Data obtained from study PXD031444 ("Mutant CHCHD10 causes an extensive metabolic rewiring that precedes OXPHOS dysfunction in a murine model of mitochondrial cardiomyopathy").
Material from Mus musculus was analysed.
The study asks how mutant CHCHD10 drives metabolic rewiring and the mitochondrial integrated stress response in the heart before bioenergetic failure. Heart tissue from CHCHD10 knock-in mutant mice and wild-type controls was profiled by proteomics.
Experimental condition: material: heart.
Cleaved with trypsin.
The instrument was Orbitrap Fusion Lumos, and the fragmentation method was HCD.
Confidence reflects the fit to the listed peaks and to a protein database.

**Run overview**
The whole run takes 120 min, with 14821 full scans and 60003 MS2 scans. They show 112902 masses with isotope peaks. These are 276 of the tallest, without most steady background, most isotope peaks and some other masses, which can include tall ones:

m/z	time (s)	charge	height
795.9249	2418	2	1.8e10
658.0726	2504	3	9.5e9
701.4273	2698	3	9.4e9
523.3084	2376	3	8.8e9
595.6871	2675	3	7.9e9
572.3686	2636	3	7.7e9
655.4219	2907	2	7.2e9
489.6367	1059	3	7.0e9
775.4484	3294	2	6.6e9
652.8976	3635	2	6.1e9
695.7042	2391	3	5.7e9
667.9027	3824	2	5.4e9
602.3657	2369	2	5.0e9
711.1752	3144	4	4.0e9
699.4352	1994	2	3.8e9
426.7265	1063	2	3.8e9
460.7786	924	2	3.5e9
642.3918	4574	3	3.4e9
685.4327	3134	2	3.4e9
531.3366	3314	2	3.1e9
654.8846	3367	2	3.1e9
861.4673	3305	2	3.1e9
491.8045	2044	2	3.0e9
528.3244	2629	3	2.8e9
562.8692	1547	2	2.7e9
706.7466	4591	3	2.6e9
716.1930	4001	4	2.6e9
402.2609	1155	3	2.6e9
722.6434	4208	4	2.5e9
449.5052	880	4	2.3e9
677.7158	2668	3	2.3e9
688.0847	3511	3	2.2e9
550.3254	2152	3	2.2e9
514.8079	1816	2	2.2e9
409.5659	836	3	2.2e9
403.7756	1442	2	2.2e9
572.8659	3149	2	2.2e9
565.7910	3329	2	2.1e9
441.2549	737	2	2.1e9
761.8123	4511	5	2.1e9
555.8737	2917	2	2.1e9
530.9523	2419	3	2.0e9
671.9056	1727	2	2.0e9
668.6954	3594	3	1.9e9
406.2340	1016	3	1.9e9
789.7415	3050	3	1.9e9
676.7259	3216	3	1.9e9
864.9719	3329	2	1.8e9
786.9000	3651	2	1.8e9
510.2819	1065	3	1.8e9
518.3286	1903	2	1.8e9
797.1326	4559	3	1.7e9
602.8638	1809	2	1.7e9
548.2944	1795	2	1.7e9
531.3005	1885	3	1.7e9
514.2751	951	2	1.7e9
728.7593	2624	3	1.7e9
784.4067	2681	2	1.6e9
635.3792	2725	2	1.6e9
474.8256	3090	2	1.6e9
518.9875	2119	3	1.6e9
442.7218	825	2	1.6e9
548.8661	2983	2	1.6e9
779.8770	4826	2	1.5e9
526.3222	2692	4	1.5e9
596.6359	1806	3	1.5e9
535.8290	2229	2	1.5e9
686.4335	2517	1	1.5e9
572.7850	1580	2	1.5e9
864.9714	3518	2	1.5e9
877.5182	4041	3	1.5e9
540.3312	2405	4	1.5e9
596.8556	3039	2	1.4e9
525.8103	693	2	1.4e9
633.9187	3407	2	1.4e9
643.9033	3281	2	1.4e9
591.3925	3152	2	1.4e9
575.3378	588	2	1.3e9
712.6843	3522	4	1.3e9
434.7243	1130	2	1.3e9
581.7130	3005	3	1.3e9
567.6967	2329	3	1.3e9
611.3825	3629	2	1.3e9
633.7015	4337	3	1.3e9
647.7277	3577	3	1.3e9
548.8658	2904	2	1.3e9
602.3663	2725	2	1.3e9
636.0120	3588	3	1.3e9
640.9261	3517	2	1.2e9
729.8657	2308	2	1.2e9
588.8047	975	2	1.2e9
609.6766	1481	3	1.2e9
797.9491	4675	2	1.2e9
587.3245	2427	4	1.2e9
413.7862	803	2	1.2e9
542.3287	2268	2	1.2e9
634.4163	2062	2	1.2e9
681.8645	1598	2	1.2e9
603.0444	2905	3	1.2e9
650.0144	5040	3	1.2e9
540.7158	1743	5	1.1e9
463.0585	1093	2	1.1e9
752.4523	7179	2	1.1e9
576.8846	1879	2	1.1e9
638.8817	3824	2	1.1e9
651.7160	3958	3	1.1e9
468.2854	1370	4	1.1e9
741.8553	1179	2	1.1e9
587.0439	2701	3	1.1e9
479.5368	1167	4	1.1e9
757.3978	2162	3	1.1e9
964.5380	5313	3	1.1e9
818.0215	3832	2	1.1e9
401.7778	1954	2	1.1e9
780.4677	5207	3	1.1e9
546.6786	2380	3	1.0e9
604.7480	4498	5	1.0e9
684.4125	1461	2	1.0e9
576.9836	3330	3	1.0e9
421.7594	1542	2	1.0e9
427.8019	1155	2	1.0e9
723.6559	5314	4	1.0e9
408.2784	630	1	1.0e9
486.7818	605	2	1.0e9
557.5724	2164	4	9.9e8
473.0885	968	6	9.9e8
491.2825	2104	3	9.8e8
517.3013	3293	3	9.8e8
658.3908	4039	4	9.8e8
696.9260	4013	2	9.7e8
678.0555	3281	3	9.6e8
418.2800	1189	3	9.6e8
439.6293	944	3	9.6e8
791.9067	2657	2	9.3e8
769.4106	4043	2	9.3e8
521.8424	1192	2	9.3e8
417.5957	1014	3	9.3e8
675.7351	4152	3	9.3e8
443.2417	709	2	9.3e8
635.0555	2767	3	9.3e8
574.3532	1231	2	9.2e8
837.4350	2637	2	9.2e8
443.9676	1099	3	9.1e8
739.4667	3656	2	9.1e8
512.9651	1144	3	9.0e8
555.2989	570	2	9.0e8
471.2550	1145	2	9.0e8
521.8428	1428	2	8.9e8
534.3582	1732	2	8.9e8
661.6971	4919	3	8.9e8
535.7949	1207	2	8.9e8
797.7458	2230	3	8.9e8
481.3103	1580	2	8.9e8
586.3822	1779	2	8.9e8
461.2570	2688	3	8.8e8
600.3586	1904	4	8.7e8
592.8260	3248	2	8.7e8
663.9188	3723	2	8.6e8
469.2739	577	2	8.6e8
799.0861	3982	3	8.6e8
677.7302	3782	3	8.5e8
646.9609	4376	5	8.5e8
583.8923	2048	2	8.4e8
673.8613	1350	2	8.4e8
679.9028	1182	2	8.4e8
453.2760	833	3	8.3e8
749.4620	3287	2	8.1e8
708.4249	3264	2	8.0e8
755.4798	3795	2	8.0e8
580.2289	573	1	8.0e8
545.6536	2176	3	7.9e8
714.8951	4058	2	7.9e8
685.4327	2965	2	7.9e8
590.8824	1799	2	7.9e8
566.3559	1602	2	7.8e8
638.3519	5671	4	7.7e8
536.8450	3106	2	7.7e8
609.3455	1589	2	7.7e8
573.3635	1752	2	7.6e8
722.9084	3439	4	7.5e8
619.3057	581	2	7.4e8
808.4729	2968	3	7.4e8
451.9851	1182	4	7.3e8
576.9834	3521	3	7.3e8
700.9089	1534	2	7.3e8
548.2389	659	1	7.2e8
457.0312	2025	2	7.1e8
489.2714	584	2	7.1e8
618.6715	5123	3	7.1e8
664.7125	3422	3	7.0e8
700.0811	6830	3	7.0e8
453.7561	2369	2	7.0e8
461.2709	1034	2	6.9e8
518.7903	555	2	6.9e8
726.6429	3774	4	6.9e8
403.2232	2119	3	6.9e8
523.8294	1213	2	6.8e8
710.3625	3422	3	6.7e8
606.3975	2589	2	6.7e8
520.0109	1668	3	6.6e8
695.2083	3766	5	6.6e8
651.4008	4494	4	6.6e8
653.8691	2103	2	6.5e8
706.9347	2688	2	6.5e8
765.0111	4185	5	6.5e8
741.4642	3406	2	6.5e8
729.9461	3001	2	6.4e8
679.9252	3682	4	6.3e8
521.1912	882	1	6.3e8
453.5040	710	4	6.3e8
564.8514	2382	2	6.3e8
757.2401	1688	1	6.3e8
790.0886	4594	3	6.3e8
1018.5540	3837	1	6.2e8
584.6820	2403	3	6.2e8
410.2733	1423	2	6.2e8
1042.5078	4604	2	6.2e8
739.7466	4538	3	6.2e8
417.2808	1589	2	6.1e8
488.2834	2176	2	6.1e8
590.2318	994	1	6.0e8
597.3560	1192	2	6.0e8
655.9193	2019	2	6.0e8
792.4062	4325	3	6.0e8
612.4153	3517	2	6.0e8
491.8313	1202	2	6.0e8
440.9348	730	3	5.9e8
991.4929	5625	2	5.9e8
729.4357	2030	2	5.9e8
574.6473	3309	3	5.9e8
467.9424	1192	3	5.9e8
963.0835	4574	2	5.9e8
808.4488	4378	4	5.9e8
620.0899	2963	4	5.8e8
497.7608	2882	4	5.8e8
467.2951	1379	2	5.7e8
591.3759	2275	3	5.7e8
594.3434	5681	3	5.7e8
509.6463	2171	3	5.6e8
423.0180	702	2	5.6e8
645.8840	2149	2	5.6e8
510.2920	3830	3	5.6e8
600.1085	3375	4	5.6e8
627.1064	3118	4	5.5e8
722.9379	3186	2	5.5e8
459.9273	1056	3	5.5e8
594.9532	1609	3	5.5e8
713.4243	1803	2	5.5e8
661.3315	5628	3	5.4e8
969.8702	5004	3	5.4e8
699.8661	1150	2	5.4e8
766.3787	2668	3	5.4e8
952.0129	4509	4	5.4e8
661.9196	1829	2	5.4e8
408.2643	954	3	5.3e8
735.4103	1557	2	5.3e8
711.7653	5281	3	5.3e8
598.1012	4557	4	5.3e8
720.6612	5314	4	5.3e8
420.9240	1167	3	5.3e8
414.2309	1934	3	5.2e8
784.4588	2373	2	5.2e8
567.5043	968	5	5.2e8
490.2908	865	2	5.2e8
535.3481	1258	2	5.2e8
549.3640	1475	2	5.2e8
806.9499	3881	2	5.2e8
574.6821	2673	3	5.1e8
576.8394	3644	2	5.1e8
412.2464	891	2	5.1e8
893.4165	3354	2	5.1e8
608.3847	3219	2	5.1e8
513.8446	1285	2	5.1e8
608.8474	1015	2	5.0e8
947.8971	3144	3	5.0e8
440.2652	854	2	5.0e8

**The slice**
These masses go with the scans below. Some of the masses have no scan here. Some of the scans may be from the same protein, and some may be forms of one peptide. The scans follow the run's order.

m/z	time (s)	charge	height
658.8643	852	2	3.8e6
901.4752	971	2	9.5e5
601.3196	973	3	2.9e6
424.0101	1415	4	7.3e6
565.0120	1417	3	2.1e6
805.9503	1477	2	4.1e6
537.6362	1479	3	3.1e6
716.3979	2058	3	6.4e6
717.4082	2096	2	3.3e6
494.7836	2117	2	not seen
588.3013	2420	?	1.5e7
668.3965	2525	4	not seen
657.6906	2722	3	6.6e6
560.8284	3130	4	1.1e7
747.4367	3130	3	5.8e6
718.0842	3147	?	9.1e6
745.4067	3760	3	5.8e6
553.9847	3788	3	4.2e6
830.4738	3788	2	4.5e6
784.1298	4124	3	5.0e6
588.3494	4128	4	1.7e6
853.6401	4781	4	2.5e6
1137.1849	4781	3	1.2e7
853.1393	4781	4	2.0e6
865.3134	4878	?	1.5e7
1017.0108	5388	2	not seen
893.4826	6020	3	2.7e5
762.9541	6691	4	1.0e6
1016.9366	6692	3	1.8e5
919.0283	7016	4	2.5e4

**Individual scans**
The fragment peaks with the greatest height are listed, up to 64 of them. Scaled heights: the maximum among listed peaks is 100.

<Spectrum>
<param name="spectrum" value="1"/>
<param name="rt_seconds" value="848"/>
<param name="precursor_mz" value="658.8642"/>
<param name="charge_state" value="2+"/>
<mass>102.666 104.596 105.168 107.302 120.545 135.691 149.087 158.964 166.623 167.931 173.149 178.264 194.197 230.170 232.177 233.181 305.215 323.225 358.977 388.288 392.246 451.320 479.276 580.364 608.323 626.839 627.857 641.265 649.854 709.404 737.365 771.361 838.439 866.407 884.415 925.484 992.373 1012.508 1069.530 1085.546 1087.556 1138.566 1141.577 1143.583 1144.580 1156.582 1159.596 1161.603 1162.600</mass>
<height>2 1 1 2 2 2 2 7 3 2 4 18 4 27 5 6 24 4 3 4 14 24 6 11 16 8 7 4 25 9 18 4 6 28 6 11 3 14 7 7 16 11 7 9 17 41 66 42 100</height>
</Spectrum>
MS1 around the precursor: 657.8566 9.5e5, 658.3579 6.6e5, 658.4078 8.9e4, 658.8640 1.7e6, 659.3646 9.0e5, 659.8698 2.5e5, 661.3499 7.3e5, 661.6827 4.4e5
Fragment ions: no assignments
Ranked matches: no reliable match

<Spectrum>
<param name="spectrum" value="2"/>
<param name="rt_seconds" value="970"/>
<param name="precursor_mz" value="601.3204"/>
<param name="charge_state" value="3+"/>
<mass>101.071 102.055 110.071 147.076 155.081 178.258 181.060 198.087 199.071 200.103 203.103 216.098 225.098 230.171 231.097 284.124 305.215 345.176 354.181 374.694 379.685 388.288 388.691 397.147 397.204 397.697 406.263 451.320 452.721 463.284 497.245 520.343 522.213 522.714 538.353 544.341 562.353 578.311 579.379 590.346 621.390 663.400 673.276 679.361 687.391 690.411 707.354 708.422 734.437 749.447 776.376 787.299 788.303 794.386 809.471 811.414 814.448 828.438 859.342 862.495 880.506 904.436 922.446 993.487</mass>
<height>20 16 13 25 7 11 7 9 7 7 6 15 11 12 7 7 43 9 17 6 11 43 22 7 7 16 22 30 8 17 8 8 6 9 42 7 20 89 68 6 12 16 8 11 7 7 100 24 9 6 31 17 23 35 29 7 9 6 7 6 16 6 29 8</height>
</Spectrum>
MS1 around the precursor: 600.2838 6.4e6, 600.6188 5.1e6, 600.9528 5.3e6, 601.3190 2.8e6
Fragment ions:
- 707.35: b4
- 578.31: b3
- 579.38: y2
- 305.22: tag ion
- 794.39: b5
- 776.38: b5-H2O
- 809.47: y4
- 922.45: b6
- 147.08: y1
- 708.42: y3
- 406.26: b1
- 562.35: y2-NH3
- 101.07: Q immonium
- 463.28: b2
- 663.40: int TEK(tmtpro)
- 102.06: E immonium
- 880.51: y5
- 216.10: int SQ
- 679.36: a4
- 734.44: int ATEK(tmtpro)
- 198.09: int SQ-H2O
- 993.49: b7
- 231.10: int TE
- 690.41: y3-H2O
- 200.10: int QA
- 862.50: y5-H2O
- 203.10: int TE-CO
- 828.44: b10 2+
- 904.44: b6-H2O
Ranked matches:
1) (tmtpro)-TGDESQATEK(tmtpro)Q (99%)
Source protein: Afamin (Afm, O89020)

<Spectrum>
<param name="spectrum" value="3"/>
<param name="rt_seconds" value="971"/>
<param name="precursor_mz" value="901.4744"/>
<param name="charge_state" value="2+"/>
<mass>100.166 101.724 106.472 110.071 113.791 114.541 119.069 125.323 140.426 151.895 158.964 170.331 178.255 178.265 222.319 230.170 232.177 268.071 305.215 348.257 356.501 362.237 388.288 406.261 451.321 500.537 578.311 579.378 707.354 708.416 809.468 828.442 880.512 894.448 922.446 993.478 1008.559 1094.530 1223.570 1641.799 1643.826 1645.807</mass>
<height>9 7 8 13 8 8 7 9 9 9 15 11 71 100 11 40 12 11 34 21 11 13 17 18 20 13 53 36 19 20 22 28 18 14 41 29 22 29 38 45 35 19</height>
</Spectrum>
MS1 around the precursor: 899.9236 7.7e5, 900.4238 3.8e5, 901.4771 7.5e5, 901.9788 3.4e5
The same neutral mass as scan 2, in a different charge state and at about the same time. The peaks in common include scan 2's b4, b6, b7, b10 2+, y2, y3, y4 and y5.
Fragment ions:
- 578.31: b3
- 922.45: b6
- 1223.57: b9
- 579.38: y2
- 305.22: tag ion
- 993.48: b7
- 1094.53: b8
- 828.44: b10 2+
- 1008.56: y6
- 809.47: y4
- 708.42: y3
- 707.35: b4
- 880.51: y5
- 406.26: b1
- 894.45: a6
Ranked matches:
1) (tmtpro)-TGDESQATEK(tmtpro)Q (99%)
Source protein: Afamin (Afm, O89020)

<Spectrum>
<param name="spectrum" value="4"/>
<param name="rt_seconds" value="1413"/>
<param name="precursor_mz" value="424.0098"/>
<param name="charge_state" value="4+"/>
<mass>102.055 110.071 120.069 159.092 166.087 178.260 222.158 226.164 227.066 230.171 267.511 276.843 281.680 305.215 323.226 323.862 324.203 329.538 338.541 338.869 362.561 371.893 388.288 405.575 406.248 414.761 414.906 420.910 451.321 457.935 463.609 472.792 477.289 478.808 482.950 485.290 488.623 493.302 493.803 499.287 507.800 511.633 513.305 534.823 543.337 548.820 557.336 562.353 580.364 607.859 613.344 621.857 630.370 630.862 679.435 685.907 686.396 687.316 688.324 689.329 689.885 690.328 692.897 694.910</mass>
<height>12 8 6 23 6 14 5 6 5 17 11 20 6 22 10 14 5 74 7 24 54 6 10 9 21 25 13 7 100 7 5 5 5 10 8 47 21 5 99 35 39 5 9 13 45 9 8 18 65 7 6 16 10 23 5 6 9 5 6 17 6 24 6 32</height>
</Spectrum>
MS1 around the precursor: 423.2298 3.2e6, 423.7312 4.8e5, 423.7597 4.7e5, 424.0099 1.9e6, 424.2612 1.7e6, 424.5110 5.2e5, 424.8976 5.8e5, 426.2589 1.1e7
Fragment ions:
- 451.32: y1
- 580.36: y2
- 507.80: b6 2+
- 499.29: b6-NH3 2+
- 414.76: b5 2+
- 338.87: b6 3+
- 159.09: W immonium
- 305.22: tag ion
- 406.25: b5-NH3 2+
- 276.84: b5 3+
- 562.35: y2-H2O
- 621.86: b8 2+
- 414.91: b8 3+
- 102.06: E immonium
- 548.82: b7-NH3 2+
- 557.34: b7 2+
- 607.86: y8-H2O 2+
- 371.89: b7 3+
- 613.34: b8-NH3 2+
- 281.68: y2-H2O 2+
- 226.16: y1 2+
- 679.44: y3
Ranked matches:
1) (tmtpro)-RRPGGWVEK(tmtpro) (90%)
Source protein: Sodium/potassium-transporting ATPase subunit alpha-1 (Atp1a1, Q8VDN2)

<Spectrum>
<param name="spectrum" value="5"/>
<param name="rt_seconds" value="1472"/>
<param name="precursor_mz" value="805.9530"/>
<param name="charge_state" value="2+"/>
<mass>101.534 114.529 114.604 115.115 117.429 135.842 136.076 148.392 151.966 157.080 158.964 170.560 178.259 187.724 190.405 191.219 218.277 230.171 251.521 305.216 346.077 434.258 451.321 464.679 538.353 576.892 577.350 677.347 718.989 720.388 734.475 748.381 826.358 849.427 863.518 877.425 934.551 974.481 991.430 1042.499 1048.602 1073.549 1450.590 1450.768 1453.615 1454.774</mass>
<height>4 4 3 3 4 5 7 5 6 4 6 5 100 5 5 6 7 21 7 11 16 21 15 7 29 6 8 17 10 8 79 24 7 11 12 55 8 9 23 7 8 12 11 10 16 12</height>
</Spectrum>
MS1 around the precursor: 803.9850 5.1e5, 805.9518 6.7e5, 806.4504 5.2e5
Fragment ions:
- 734.48: y4
- 877.43: b5
- 538.35: y2
- 748.38: b4
- 434.26: b1
- 677.35: b3
- 451.32: y1
- 1073.55: b7
- 863.52: y5
- 849.43: a5
- 305.22: tag ion
- 974.48: b6
- 720.39: a4
- 1048.60: y7
- 934.55: y6
Ranked matches:
1) (tmtpro)-EENAEPVSK(tmtpro) (99%)
Source protein: FAS-associated factor 1 (Faf1, P54731)

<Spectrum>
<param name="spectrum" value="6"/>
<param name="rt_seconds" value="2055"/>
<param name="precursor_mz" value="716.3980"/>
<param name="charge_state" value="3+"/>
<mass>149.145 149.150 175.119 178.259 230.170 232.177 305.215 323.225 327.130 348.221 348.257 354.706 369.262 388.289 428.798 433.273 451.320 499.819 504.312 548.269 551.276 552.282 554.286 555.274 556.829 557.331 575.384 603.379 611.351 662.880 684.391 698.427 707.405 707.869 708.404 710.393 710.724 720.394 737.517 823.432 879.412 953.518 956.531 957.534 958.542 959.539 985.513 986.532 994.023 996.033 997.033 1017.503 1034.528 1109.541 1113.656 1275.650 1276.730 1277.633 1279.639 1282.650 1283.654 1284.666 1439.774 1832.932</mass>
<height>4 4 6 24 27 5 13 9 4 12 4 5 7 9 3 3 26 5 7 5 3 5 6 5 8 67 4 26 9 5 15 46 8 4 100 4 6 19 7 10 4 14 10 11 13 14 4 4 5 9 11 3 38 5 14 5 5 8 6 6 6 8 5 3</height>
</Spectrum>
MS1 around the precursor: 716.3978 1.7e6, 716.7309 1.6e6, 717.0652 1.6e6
Fragment ions:
- 708.40: y3
- 557.33: b4 2+
- 1034.53: y6
- 451.32: y1
- 720.39: b7 2+
- 1113.66: b4
- 305.22: tag ion
- 823.43: y4
- 611.35: y2
- 737.52: b1
- 369.26: b1 2+
- 710.72: precursor-NH3 3+
- 1439.77: b7
- 354.71: y3 2+
- 662.88: b6 2+
- 499.82: b3 2+
- 327.13: int NDP
- 710.39: precursor-H2O 3+
- 1017.50: y6-NH3
Ranked matches:
1) (tmtpro)-K(tmtpro)FNDPNDPC(cam)K(tmtpro) (99%)
Source protein: ATP-dependent RNA helicase SUPV3L1, mitochondrial (Supv3l1, Q80YD1)

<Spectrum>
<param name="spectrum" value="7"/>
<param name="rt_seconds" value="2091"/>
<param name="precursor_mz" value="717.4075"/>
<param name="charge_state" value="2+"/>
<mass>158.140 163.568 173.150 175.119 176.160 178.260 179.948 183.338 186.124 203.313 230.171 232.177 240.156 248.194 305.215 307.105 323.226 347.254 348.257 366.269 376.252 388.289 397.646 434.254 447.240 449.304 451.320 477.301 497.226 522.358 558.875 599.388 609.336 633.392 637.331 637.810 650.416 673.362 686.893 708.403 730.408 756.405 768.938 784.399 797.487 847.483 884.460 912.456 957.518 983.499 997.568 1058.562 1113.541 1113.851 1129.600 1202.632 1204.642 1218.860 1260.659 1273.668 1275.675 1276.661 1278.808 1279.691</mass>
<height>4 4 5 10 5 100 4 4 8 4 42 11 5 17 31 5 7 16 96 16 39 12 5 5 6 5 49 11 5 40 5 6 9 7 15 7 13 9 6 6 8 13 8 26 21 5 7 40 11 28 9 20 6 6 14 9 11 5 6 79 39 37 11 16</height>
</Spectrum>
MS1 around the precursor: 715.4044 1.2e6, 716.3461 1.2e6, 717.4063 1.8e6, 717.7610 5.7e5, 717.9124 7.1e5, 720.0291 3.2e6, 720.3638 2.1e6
Fragment ions:
- 348.26: a1
- 451.32: y1
- 522.36: y2
- 912.46: b5
- 376.25: b1
- 305.22: tag ion
- 983.50: b6
- 784.40: b4
- 797.49: y4
- 1058.56: y6
- 637.33: b3
- 756.41: a4
- 650.42: y3
- 477.30: b2
- 957.52: y5
- 609.34: a3
- 884.46: a5
- 633.39: y3-NH3
- 708.40: precursor-H2O 2+
- 449.30: a2
Ranked matches:
1) (tmtpro)-ATC(cam)FQAK(tmtpro) (99%)
Source protein: Afamin (Afm, O89020)

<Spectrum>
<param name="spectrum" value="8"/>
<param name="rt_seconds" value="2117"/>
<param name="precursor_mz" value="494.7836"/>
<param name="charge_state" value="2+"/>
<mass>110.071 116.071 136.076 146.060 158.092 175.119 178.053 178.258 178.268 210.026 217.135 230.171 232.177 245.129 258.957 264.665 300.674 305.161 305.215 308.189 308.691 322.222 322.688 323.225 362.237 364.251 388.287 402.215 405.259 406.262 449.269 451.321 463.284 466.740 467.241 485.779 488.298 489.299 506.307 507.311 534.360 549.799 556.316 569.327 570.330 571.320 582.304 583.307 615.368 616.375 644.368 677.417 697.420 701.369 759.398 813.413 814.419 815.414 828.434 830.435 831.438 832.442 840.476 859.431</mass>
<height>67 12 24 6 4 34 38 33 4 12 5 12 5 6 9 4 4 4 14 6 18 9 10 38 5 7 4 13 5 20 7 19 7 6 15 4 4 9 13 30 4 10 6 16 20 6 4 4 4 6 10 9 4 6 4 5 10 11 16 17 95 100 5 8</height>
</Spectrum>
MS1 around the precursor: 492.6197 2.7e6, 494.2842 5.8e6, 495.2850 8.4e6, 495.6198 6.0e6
Fragment ions: no assignments
Ranked matches: not identified

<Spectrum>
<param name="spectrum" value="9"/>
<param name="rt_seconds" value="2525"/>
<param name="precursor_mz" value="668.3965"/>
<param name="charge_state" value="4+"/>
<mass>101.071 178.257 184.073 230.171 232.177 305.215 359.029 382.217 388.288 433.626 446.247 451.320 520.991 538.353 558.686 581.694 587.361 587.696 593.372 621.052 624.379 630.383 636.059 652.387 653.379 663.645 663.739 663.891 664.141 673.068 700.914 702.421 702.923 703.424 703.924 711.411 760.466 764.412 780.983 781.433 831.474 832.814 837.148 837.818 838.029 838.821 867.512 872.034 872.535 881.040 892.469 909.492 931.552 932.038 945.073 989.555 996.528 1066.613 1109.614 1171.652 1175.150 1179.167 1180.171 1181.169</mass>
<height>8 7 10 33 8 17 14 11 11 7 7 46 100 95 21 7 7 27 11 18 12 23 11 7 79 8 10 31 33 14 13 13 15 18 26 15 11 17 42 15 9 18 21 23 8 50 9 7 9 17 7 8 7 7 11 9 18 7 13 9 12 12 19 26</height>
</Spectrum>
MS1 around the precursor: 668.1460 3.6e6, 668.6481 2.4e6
Fragment ions:
- 538.35: y2
- 653.38: y3
- 451.32: y1
- 664.14: precursor-NH3 4+ isotope
- 663.89: precursor-NH3 4+
- 630.38: b11 3+
- 764.41: y4-NH3
- 305.22: tag ion
- 781.43: y4
- 711.41: b13 3+
- 673.07: b12 3+
- 624.38: b2
- 945.07: b11 2+
- 382.22: y4-H2O 2+
- 663.65: precursor-H2O 4+
- 101.07: Q immonium
- 1066.61: b13 2+
Ranked matches:
1) (tmtpro)-YRAVFSESLVK(tmtpro)QDSK(tmtpro) as its M+1 isotope (25%)
Source protein: Myomegalin (Pde4dip, Q80YT7), if the peptide is right

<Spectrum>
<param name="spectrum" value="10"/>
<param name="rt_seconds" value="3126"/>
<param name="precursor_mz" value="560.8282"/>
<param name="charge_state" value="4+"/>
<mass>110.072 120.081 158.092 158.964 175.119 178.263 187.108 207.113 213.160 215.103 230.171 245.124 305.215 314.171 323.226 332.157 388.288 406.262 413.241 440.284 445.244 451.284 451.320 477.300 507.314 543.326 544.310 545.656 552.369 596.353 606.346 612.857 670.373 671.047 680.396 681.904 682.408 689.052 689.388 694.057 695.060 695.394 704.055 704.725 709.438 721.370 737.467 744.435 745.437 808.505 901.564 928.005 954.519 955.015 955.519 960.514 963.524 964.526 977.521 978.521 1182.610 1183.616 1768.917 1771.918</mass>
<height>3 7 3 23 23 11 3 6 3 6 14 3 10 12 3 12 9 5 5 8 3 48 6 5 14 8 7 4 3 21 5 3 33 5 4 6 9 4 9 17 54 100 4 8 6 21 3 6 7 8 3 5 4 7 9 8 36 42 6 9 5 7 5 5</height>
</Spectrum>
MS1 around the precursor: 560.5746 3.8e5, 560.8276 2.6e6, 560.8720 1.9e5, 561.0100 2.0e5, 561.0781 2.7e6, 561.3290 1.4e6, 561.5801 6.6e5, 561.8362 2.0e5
Fragment ions:
- 451.28: y4 2+
- 670.37: b7 2+
- 175.12: y1
- 721.37: b4
- 507.31: y7 3+
- 305.22: tag ion
- 120.08: F immonium
- 406.26: b1
- 477.30: b2
- 606.35: b3
- 545.66: y8 3+
- 737.47: y3-NH3
- 158.09: y1-NH3
- 612.86: b6 2+
- 901.56: y4
Ranked matches:
1) (tmtpro)-TAEDAK(tmtpro)DFFK(tmtpro)R (99%)
Source protein: Prefoldin subunit 5 (Pfdn5, Q9WU28)

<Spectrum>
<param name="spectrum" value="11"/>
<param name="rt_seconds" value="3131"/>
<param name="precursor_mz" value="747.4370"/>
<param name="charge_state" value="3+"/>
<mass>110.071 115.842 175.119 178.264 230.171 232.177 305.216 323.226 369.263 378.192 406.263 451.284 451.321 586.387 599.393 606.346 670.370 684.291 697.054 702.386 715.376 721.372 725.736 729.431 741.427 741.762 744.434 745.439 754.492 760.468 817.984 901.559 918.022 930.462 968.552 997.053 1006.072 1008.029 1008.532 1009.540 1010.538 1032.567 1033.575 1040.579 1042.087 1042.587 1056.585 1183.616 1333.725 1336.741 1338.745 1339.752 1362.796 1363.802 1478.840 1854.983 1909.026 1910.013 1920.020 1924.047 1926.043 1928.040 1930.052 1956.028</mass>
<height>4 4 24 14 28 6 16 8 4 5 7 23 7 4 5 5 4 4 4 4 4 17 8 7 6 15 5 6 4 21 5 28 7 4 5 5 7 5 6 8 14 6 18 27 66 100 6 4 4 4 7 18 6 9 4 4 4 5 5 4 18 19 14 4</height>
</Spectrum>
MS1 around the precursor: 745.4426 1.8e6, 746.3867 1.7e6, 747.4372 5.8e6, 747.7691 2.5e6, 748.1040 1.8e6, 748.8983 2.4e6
The same neutral mass as scan 10, in a different charge state and at about the same time. Shared peaks include that scan's b1, b3, b4, b7 2+, y1, y4 and y4 2+.
Fragment ions:
- 901.56: y4
- 175.12: y1
- 451.28: y4 2+
- 760.47: y7 2+
- 1339.75: b7
- 721.37: b4
- 305.22: tag ion
- 741.76: precursor-NH3 3+
- 406.26: b1
- 918.02: y10 2+
- 741.43: precursor-H2O 3+
- 606.35: b3
- 817.98: y8 2+
- 670.37: b7 2+
- 754.49: y3
Ranked matches:
1) (tmtpro)-TAEDAK(tmtpro)DFFK(tmtpro)R (99%)
Source protein: Prefoldin subunit 5 (Pfdn5, Q9WU28)

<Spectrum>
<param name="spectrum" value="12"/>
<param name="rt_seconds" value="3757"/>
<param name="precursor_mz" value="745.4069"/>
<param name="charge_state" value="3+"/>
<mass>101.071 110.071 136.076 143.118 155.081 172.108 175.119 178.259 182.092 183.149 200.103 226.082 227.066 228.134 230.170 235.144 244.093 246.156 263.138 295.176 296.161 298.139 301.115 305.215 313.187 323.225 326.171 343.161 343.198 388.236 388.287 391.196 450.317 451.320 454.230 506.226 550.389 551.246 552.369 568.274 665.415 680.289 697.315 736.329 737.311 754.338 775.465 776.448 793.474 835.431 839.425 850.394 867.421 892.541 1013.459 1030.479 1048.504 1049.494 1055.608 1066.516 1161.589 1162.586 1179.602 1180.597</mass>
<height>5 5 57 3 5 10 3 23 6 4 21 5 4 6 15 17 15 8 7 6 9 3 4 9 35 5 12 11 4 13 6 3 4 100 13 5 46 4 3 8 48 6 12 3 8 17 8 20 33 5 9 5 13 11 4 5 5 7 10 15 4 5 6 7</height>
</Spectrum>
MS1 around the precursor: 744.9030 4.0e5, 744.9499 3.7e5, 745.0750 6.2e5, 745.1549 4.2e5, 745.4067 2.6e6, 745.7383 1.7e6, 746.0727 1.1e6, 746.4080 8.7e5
Fragment ions:
- 451.32: y1
- 136.08: Y immonium
- 665.42: y3
- 550.39: y2
- 313.19: b3
- 793.47: y4
- 200.10: b2
- 776.45: y4-NH3
- 235.14: int YV-CO
- 244.09: int DQ
- 1066.52: b10
- 388.24: y4-H2O 2+
- 454.23: int PLDQ
- 326.17: int PLD
- 697.32: int PLDQNE
- 892.54: y5
- 343.16: int VQD
- 1055.61: y6
- 172.11: a2
- 296.16: b3-NH3
- 305.22: tag ion
- 568.27: int PLDQN
- 775.47: y4-H2O
- 1049.49: b10-NH3
- 1180.60: b11 isotope
- 263.14: int YV
- 295.18: b3-H2O
- 1179.60: b11
- 182.09: b2-H2O
- 228.13: int VQ
- 1048.50: b10-H2O
- 101.07: a1
- 506.23: int YVQD
- 1162.59: b11-H2O isotope
- 301.12: int NEG
- 1161.59: b11-H2O
- 391.20: int YVQ
Ranked matches:
1) QAIPLDQNEGIYVQDVK(tmtpro) (99%)
Source protein: Major vault protein (Mvp, Q9EQK5)

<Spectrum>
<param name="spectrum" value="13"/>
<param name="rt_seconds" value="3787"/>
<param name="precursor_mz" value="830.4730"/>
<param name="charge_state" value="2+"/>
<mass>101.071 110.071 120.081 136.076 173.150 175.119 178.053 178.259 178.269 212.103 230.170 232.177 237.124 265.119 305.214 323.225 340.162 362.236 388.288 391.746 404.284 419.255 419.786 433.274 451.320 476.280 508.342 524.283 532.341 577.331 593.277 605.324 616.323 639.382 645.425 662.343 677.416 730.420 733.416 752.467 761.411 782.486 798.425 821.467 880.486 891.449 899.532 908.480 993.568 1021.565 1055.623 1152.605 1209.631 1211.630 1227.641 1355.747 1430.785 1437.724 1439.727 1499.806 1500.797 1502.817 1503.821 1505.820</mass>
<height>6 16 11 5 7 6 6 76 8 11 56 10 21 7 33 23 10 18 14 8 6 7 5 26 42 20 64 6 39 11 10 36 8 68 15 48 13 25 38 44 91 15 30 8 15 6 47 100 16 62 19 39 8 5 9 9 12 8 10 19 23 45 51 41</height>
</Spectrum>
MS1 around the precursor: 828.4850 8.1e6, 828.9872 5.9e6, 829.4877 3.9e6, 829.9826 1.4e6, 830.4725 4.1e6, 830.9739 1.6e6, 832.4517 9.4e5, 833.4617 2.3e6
Fragment ions:
- 908.48: b6
- 761.41: b5
- 639.38: y3
- 508.34: y2
- 1021.57: b7
- 662.34: b4
- 899.53: y5
- 752.47: y4
- 451.32: y1
- 1152.61: b8
- 733.42: a5
- 605.32: b3
- 305.21: tag ion
- 476.28: b2
- 1055.62: y7
- 362.24: b1
- 993.57: a7
- 880.49: a6
- 120.08: F immonium
- 577.33: a3
- 1209.63: b9
- 821.47: precursor-H2O 2+
- 891.45: b6-NH3
Ranked matches:
1) (tmtpro)-GNEGVFIMGK(tmtpro) (99%)
Source protein: Beta-sarcoglycan (Sgcb, P82349)

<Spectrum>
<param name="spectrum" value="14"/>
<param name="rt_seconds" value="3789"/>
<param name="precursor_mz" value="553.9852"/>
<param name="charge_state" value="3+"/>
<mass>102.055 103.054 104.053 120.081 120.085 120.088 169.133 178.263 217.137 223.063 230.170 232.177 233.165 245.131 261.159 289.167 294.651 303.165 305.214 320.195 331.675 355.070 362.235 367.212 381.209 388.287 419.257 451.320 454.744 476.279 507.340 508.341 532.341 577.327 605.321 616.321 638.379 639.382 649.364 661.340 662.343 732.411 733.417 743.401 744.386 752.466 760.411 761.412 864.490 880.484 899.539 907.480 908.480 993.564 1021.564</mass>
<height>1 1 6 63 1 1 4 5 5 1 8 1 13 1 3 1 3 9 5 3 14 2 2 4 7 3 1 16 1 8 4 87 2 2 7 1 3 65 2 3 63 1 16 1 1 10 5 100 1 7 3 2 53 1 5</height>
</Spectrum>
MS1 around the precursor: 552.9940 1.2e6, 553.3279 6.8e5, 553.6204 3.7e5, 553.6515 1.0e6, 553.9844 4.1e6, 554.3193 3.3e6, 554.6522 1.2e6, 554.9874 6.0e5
The same neutral mass as scan 13, at another charge and at about the same time. The peaks in common include scan 13's b5, b6, b7, y1, y2, y3, y4 and y5.
Fragment ions:
- 761.41: b5
- 508.34: y2
- 639.38: y3
- 662.34: b4
- 120.08: F immonium
- 908.48: b6
- 451.32: y1
- 733.42: a5
- 233.17: int FI-CO
- 752.47: y4
- 476.28: b2
- 605.32: b3
- 880.48: a6
- 104.05: M immonium
- 305.21: tag ion
- 217.14: int IM-CO
- 1021.56: b7
- 261.16: int FI
- 899.54: y5
- 320.20: y3 2+
- 362.24: b1
- 577.33: a3
- 743.40: b5-H2O
- 744.39: b5-NH3
- 102.06: E immonium
- 245.13: int IM
- 993.56: a7
Ranked matches:
1) (tmtpro)-GNEGVFIMGK(tmtpro) (99%)
Source protein: Beta-sarcoglycan (Sgcb, P82349)

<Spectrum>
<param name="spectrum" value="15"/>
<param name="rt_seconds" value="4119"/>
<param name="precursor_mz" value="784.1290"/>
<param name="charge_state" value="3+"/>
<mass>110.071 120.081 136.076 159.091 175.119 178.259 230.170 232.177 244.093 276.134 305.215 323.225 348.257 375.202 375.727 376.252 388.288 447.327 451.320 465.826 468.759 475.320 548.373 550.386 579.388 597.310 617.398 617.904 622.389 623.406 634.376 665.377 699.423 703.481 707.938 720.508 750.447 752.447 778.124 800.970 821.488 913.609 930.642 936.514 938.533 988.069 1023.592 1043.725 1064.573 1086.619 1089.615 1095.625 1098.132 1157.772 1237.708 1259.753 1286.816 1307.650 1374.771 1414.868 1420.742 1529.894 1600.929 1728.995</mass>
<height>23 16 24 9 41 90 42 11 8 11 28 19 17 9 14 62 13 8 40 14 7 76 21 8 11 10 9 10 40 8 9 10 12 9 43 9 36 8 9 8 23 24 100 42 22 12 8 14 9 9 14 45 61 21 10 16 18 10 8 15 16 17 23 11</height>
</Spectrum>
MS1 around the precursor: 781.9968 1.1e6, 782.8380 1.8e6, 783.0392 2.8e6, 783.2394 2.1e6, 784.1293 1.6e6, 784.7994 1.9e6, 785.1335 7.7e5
Fragment ions:
- 930.64: y5
- 475.32: b2
- 376.25: b1
- 707.94: y9 2+
- 936.51: b6
- 175.12: y1
- 622.39: b3
- 750.45: b4
- 305.22: tag ion
- 913.61: y5-NH3
- 1600.93: y11
- 821.49: b5
- 938.53: y13 2+
- 1157.77: y7
- 1286.82: y8
- 348.26: a1
- 1529.89: y10
- 1420.74: b10
- 120.08: F immonium
- 1414.87: y9
- 465.83: y5 2+
- 1043.73: y6
- 699.42: y9-NH3 2+
- 988.07: y14 2+
- 579.39: y7 2+
- 276.13: int FQ
- 1729.00: y12
- 1307.65: b9
- 778.12: precursor-H2O 3+
- 703.48: y3-NH3
- 1064.57: b7
- 375.20: int VFQ
- 720.51: y3
- 800.97: y11 2+
- 447.33: a2
- 244.09: int N(deam)Q
Ranked matches:
1) (tmtpro)-AVFQAN(deam)QENLPILK(tmtpro)R (99%)
Source protein: Sodium/potassium-transporting ATPase subunit alpha-1 (Atp1a1, Q8VDN2)

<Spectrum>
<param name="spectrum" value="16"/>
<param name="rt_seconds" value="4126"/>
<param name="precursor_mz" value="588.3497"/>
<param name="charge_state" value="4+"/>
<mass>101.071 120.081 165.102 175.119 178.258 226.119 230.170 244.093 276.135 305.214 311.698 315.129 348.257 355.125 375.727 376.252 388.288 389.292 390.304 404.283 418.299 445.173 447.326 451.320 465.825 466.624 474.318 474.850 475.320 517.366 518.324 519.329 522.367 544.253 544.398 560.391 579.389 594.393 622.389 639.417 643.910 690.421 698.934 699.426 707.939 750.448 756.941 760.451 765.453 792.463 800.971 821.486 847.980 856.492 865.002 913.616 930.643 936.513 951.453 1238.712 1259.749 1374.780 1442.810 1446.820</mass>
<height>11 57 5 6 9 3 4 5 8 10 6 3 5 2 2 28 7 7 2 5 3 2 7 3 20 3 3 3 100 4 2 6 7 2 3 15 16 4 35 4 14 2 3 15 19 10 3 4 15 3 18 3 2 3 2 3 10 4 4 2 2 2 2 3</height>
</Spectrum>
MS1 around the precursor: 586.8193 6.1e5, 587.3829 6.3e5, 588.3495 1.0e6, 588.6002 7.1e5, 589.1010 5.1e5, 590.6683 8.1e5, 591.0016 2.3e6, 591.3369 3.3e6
Same neutral mass as scan 15, in a different charge state and at about the same time. Shared peaks include that scan's b5, b6, y1, y5, y5 2+, y7 2+, y9 2+ and y11 2+.
Fragment ions:
- 475.32: b2
- 120.08: F immonium
- 622.39: b3
- 376.25: b1
- 465.83: y5 2+
- 707.94: y9 2+
- 800.97: y11 2+
- 579.39: y7 2+
- 765.45: y10 2+
- 699.43: y9-NH3 2+
- 643.91: y8 2+
- 101.07: Q immonium
- 305.21: tag ion
- 930.64: y5
- 750.45: b4
- 276.14: int FQ
- 522.37: y6 2+
- 447.33: a2
- 175.12: y1
- 244.09: int N(deam)Q
- 348.26: a1
- 594.39: a3
- 936.51: b6
- 756.94: y10-NH3 2+
- 913.62: y5-NH3
- 856.49: y12-NH3 2+
- 821.49: b5
- 698.93: y9-H2O 2+
- 315.13: int QAN(deam)
- 792.46: y11-NH3 2+
- 865.00: y12 2+
Ranked matches:
1) (tmtpro)-AVFQAN(deam)QENLPILK(tmtpro)R (99%)
Source protein: Sodium/potassium-transporting ATPase subunit alpha-1 (Atp1a1, Q8VDN2)

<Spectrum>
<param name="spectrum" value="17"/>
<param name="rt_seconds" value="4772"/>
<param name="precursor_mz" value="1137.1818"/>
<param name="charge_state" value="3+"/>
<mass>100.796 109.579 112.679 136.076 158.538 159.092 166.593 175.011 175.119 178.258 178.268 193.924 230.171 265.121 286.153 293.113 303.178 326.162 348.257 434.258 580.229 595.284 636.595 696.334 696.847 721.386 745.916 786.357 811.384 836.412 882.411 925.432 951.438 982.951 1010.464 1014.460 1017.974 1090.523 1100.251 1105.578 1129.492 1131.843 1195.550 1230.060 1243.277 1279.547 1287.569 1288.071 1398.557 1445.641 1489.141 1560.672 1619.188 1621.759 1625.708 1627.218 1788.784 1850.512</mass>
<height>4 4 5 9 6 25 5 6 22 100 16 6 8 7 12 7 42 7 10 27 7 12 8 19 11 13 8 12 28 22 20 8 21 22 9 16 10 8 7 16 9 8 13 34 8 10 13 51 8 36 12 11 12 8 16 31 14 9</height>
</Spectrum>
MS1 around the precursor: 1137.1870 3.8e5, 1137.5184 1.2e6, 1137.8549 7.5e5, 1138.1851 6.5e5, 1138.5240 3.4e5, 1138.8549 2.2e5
Fragment ions:
- 303.18: y2
- 1445.64: y11
- 1230.06: y19 2+
- 811.38: b10 2+
- 434.26: b1
- 159.09: W immonium
- 982.95: b13 2+
- 836.41: b4
- 175.12: y1
- 951.44: b5
- 882.41: y6
- 696.33: y5
- 1788.78: y14
- 1287.57: y20 2+
- 1195.55: y9
- 721.39: b3
- 595.28: y4
- 286.15: y2-NH3
- 1560.67: y12
- 696.85: b8 2+
- 1010.46: y7
- 136.08: Y immonium
- 1090.52: b6-NH3
- 925.43: b12 2+
- 1621.76: b10
- 265.12: int TY
- 293.11: int YE
Ranked matches:
1) (tmtpro)-ETWDDRWVNDVEDSYGQQWTYEQR (99%)
Source protein: Sodium/potassium-transporting ATPase subunit alpha-1 (Atp1a1, Q8VDN2)

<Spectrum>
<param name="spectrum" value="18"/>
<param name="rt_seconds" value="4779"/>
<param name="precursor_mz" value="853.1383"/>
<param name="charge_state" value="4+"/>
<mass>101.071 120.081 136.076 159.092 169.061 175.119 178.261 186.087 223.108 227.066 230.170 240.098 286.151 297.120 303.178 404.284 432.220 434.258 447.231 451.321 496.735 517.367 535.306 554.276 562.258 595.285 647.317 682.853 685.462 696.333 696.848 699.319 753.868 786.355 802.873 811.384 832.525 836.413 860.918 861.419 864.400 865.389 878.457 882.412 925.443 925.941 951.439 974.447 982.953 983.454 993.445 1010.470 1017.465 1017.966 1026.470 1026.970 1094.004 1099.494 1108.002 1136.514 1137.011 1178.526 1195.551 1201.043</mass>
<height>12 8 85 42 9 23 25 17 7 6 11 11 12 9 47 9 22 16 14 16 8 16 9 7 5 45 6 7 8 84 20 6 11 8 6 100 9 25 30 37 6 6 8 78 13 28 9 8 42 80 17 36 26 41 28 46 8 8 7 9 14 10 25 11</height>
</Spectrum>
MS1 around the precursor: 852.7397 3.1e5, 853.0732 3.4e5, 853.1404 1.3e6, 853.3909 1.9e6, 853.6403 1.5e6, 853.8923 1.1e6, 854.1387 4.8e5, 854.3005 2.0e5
The same neutral mass as scan 17, in a different charge state and at about the same time. Recurring here: scan 17's b13 2+, y1, y2, y4, y5, y6, y7 and y9.
Fragment ions:
- 811.38: b10 2+
- 136.08: Y immonium
- 696.33: y5
- 983.45: b13 2+ isotope
- 882.41: y6
- 303.18: y2
- 1026.97: b14 2+ isotope
- 595.29: y4
- 159.09: W immonium
- 982.95: b13 2+
- 1017.97: b14-H2O 2+ isotope
- 861.42: b11 2+ isotope
- 1010.47: y7
- 860.92: b11 2+
- 925.94: b12 2+ isotope
- 1026.47: b14 2+
- 1017.47: b14-H2O 2+
- 1195.55: y9
- 836.41: b4
- 175.12: y1
- 432.22: y3
- 696.85: b8 2+
- 993.45: y7-NH3
- 186.09: int GQ
- 434.26: b1
- 1137.01: b16 2+ isotope
- 925.44: b12 2+
- 286.15: y2-NH3
- 101.07: Q immonium
- 753.87: b9 2+
- 1178.53: y9-NH3
- 535.31: b2
- 1136.51: b16 2+
- 951.44: b5
- 974.45: b13-NH3 2+
- 496.74: y7-H2O 2+
- 1099.49: b15-NH3 2+
- 554.28: b6 2+
- 1108.00: b15 2+
- 802.87: b10-NH3 2+
- 864.40: y6-H2O
- 647.32: b7 2+
- 865.39: y6-NH3
Ranked matches:
1) (tmtpro)-ETWDDRWVNDVEDSYGQQWTYEQR (99%)
Source protein: Sodium/potassium-transporting ATPase subunit alpha-1 (Atp1a1, Q8VDN2)

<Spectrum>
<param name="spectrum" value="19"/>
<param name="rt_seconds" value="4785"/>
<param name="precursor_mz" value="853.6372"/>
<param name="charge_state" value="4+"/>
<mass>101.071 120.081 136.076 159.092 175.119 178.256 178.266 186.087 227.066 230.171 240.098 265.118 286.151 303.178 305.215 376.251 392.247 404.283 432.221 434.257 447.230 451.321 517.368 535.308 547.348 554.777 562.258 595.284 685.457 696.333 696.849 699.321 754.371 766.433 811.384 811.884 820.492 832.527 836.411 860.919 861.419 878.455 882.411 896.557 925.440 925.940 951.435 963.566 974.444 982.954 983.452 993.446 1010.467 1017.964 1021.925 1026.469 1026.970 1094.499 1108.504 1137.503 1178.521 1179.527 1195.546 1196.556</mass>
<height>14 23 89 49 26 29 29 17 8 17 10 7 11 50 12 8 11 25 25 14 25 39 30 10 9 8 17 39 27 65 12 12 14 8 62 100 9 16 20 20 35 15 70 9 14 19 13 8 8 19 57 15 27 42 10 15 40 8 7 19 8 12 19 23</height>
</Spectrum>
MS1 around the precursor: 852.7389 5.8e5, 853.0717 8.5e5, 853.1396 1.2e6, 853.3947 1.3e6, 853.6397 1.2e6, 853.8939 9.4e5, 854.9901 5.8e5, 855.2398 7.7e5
Fragment ions:
- 811.88: b10 2+ isotope
- 136.08: Y immonium
- 882.41: y6
- 696.33: y5
- 811.38: b10 2+
- 983.45: b13 2+ isotope
- 303.18: y2
- 159.09: W immonium
- 1017.96: b14-NH3 2+
- 1026.97: b14 2+ isotope
- 595.28: y4
- 861.42: b11 2+ isotope
- 1010.47: y7
- 175.12: y1
- 432.22: y3
- 1196.56: y9 isotope
- 860.92: b11 2+
- 836.41: b4
- 982.95: b13 2+
- 925.94: b12 2+ isotope
- 1195.55: y9
- 186.09: int GQ
- 993.45: y7-NH3
- 1026.47: b14 2+
- 925.44: b12 2+
- 434.26: b1
- 101.07: Q immonium
- 951.44: b5
- 305.22: tag ion
- 696.85: b8 2+
- 1179.53: y9-NH3 isotope
- 286.15: y2-NH3
- 535.31: b2
- 1178.52: y9-NH3
- 974.44: b13-NH3 2+
- 265.12: int TY
Ranked matches:
1) (tmtpro)-ETWDDRWVNDVEDSYGQQWTYEQR as its M+2 isotope (75%)
2) (tmtpro)-ETWDDRWVN(deam)DVEDSYGQQWTYEQR as its M+1 isotope (10%)
Source protein: Sodium/potassium-transporting ATPase subunit alpha-1 (Atp1a1, Q8VDN2)

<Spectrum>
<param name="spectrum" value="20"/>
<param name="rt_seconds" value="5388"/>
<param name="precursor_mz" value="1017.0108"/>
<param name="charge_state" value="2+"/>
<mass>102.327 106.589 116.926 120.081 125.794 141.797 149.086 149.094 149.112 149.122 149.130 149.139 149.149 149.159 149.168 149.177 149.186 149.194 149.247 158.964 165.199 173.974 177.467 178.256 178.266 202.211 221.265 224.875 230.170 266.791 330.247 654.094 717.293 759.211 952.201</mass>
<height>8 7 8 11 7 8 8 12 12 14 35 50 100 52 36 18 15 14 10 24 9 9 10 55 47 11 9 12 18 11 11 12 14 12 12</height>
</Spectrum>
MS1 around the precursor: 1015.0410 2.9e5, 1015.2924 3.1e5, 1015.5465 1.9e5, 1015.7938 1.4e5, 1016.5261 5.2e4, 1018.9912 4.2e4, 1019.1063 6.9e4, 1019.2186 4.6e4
Fragment ions: no assignments
Ranked matches: unassigned

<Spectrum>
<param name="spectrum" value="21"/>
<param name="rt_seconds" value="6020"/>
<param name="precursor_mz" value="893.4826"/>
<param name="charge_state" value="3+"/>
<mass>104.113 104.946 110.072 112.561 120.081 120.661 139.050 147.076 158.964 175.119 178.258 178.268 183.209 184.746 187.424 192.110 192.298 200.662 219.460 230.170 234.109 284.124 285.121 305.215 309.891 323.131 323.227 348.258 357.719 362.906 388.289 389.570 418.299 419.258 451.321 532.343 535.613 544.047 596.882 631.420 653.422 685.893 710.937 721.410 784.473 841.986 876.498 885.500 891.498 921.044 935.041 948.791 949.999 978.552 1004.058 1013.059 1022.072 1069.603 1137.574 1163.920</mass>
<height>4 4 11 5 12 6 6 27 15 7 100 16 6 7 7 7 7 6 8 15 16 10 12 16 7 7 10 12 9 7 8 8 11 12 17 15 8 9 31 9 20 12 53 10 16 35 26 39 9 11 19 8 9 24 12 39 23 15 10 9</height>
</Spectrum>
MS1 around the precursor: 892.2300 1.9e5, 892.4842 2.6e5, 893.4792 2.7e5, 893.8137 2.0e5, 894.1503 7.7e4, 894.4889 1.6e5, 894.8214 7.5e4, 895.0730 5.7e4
Fragment ions:
- 710.94: b7 2+
- 1013.06: b13-H2O 2+
- 885.50: b10 2+
- 841.99: b9 2+
- 596.88: b5 2+
- 147.08: y1
- 876.50: b10-H2O 2+
- 978.55: b12 2+
- 1022.07: b13 2+
- 653.42: b6 2+
- 935.04: b11 2+
- 305.22: tag ion
- 784.47: b8 2+
- 234.11: y2
- 1069.60: b14-H2O 2+
- 532.34: b2
- 419.26: b1
- 120.08: F immonium
Ranked matches:
1) (tmtpro)-NIVEK(tmtpro)IDFDSVSSIMASSQ (99%)
Source protein: Eukaryotic translation initiation factor 3 subunit K (Eif3k, Q9DBZ5)

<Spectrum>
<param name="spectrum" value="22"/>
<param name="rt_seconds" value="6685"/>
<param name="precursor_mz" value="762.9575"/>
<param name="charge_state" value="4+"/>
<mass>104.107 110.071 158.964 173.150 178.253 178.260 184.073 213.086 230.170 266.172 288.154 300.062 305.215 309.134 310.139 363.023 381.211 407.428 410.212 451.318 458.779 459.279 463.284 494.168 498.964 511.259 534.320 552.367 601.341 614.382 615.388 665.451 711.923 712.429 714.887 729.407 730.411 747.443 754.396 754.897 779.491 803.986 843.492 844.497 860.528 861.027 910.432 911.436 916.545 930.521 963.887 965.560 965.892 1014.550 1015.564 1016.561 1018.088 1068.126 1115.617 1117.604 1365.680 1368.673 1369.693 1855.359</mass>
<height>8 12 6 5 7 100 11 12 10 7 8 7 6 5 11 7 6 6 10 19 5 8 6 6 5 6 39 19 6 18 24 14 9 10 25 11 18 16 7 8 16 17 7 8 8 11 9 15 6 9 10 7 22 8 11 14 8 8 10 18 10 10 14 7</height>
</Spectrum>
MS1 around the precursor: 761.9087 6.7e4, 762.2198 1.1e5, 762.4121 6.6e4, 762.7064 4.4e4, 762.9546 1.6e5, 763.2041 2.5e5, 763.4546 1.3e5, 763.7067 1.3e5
Fragment ions:
- 552.37: y2
- 451.32: y1
- 803.99: b9 2+
- 779.49: y4
- 747.44: b8 2+
- 665.45: y3
- 110.07: H immonium
- 861.03: b10 2+ isotope
- 712.43: b7 2+ isotope
- 711.92: b7 2+
- 860.53: b10 2+
- 916.55: y5
- 305.22: tag ion
- 601.34: y8 2+
- 458.78: y5 2+
Ranked matches:
1) (tmtpro)-SLQK(tmtpro)ELDAIIQEGVHNITK(tmtpro) (99%)
Source protein: ATP-dependent RNA helicase SUPV3L1, mitochondrial (Supv3l1, Q80YD1)

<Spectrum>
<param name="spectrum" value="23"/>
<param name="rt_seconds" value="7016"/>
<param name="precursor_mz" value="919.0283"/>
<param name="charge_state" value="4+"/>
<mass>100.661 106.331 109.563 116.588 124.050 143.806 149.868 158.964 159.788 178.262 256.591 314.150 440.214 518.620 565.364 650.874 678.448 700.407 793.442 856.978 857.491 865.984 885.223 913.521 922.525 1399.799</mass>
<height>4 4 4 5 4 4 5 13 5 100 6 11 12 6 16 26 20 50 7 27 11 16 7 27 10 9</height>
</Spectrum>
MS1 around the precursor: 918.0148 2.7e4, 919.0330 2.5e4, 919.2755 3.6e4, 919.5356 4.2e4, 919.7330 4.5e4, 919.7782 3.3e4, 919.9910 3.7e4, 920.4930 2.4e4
Fragment ions:
- 700.41: b7 2+
- 856.98: b10-H2O 2+
- 913.52: b11-H2O 2+
- 650.87: b6 2+
- 678.45: y3
- 565.36: y2
- 865.98: b10 2+
- 440.21: int PAAAE
- 922.53: b11 2+
- 1399.80: b7
Ranked matches:
1) (tmtpro)-K(tmtpro)YAVDDVPFSIPAAAEVADLSNIINK(tmtpro) (60%)
Source protein: Ribosome biogenesis protein WDR12 (Wdr12, Q9JJA4), if the peptide is right

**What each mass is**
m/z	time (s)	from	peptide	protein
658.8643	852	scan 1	not assigned	-
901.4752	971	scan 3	(tmtpro)-TGDESQATEK(tmtpro)Q	Afm
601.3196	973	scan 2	(tmtpro)-TGDESQATEK(tmtpro)Q	Afm
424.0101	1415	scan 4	(tmtpro)-RRPGGWVEK(tmtpro)	Atp1a1
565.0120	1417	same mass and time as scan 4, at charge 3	(tmtpro)-RRPGGWVEK(tmtpro)	Atp1a1
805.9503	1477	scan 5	(tmtpro)-EENAEPVSK(tmtpro)	Faf1
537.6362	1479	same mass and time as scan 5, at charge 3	(tmtpro)-EENAEPVSK(tmtpro)	Faf1
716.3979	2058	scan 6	(tmtpro)-K(tmtpro)FNDPNDPC(cam)K(tmtpro)	Supv3l1
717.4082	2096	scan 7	(tmtpro)-ATC(cam)FQAK(tmtpro)	Afm
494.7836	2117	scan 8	not assigned	-
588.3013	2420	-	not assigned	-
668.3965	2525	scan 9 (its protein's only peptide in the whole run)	(tmtpro)-YRAVFSESLVK(tmtpro)QDSK(tmtpro) as its M+1 isotope (only a guess)	Pde4dip, if the peptide is right (rests on one peptide)
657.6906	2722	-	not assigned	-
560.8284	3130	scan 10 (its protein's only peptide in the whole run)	(tmtpro)-TAEDAK(tmtpro)DFFK(tmtpro)R	Pfdn5 (rests on one peptide)
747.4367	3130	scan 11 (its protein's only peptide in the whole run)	(tmtpro)-TAEDAK(tmtpro)DFFK(tmtpro)R	Pfdn5 (rests on one peptide)
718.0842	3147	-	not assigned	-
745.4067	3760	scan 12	QAIPLDQNEGIYVQDVK(tmtpro)	Mvp
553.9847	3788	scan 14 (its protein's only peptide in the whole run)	(tmtpro)-GNEGVFIMGK(tmtpro)	Sgcb (rests on one peptide)
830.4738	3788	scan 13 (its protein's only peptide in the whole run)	(tmtpro)-GNEGVFIMGK(tmtpro)	Sgcb (rests on one peptide)
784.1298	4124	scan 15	(tmtpro)-AVFQAN(deam)QENLPILK(tmtpro)R	Atp1a1
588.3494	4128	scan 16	(tmtpro)-AVFQAN(deam)QENLPILK(tmtpro)R	Atp1a1
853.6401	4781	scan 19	(tmtpro)-ETWDDRWVNDVEDSYGQQWTYEQR as its M+2 isotope (uncertain)	Atp1a1
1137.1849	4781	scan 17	(tmtpro)-ETWDDRWVNDVEDSYGQQWTYEQR	Atp1a1
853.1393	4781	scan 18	(tmtpro)-ETWDDRWVNDVEDSYGQQWTYEQR	Atp1a1
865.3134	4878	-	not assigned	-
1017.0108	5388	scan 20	not assigned	-
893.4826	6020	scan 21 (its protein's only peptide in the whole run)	(tmtpro)-NIVEK(tmtpro)IDFDSVSSIMASSQ	Eif3k (rests on one peptide)
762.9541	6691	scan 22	(tmtpro)-SLQK(tmtpro)ELDAIIQEGVHNITK(tmtpro)	Supv3l1
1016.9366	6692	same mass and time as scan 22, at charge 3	(tmtpro)-SLQK(tmtpro)ELDAIIQEGVHNITK(tmtpro)	Supv3l1
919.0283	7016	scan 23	(tmtpro)-K(tmtpro)YAVDDVPFSIPAAAEVADLSNIINK(tmtpro) (uncertain)	Wdr12, if the peptide is right

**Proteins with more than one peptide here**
- Scans 2, 3 and 7: 2 peptides of Afamin (Afm, O89020). These scans cover residues 199-205 and 597-607 of its 608 residues.
- Scans 4, 15, 16, 17, 18 and 19: 3 peptides of Sodium/potassium-transporting ATPase subunit alpha-1 (Atp1a1, Q8VDN2). These scans cover residues 431-445, 888-911 and 1011-1019 of its 1023 residues.
- Scans 6 and 22: 2 peptides of ATP-dependent RNA helicase SUPV3L1, mitochondrial (Supv3l1, Q80YD1). These scans cover residues 410-419 and 657-675 of its 779 residues.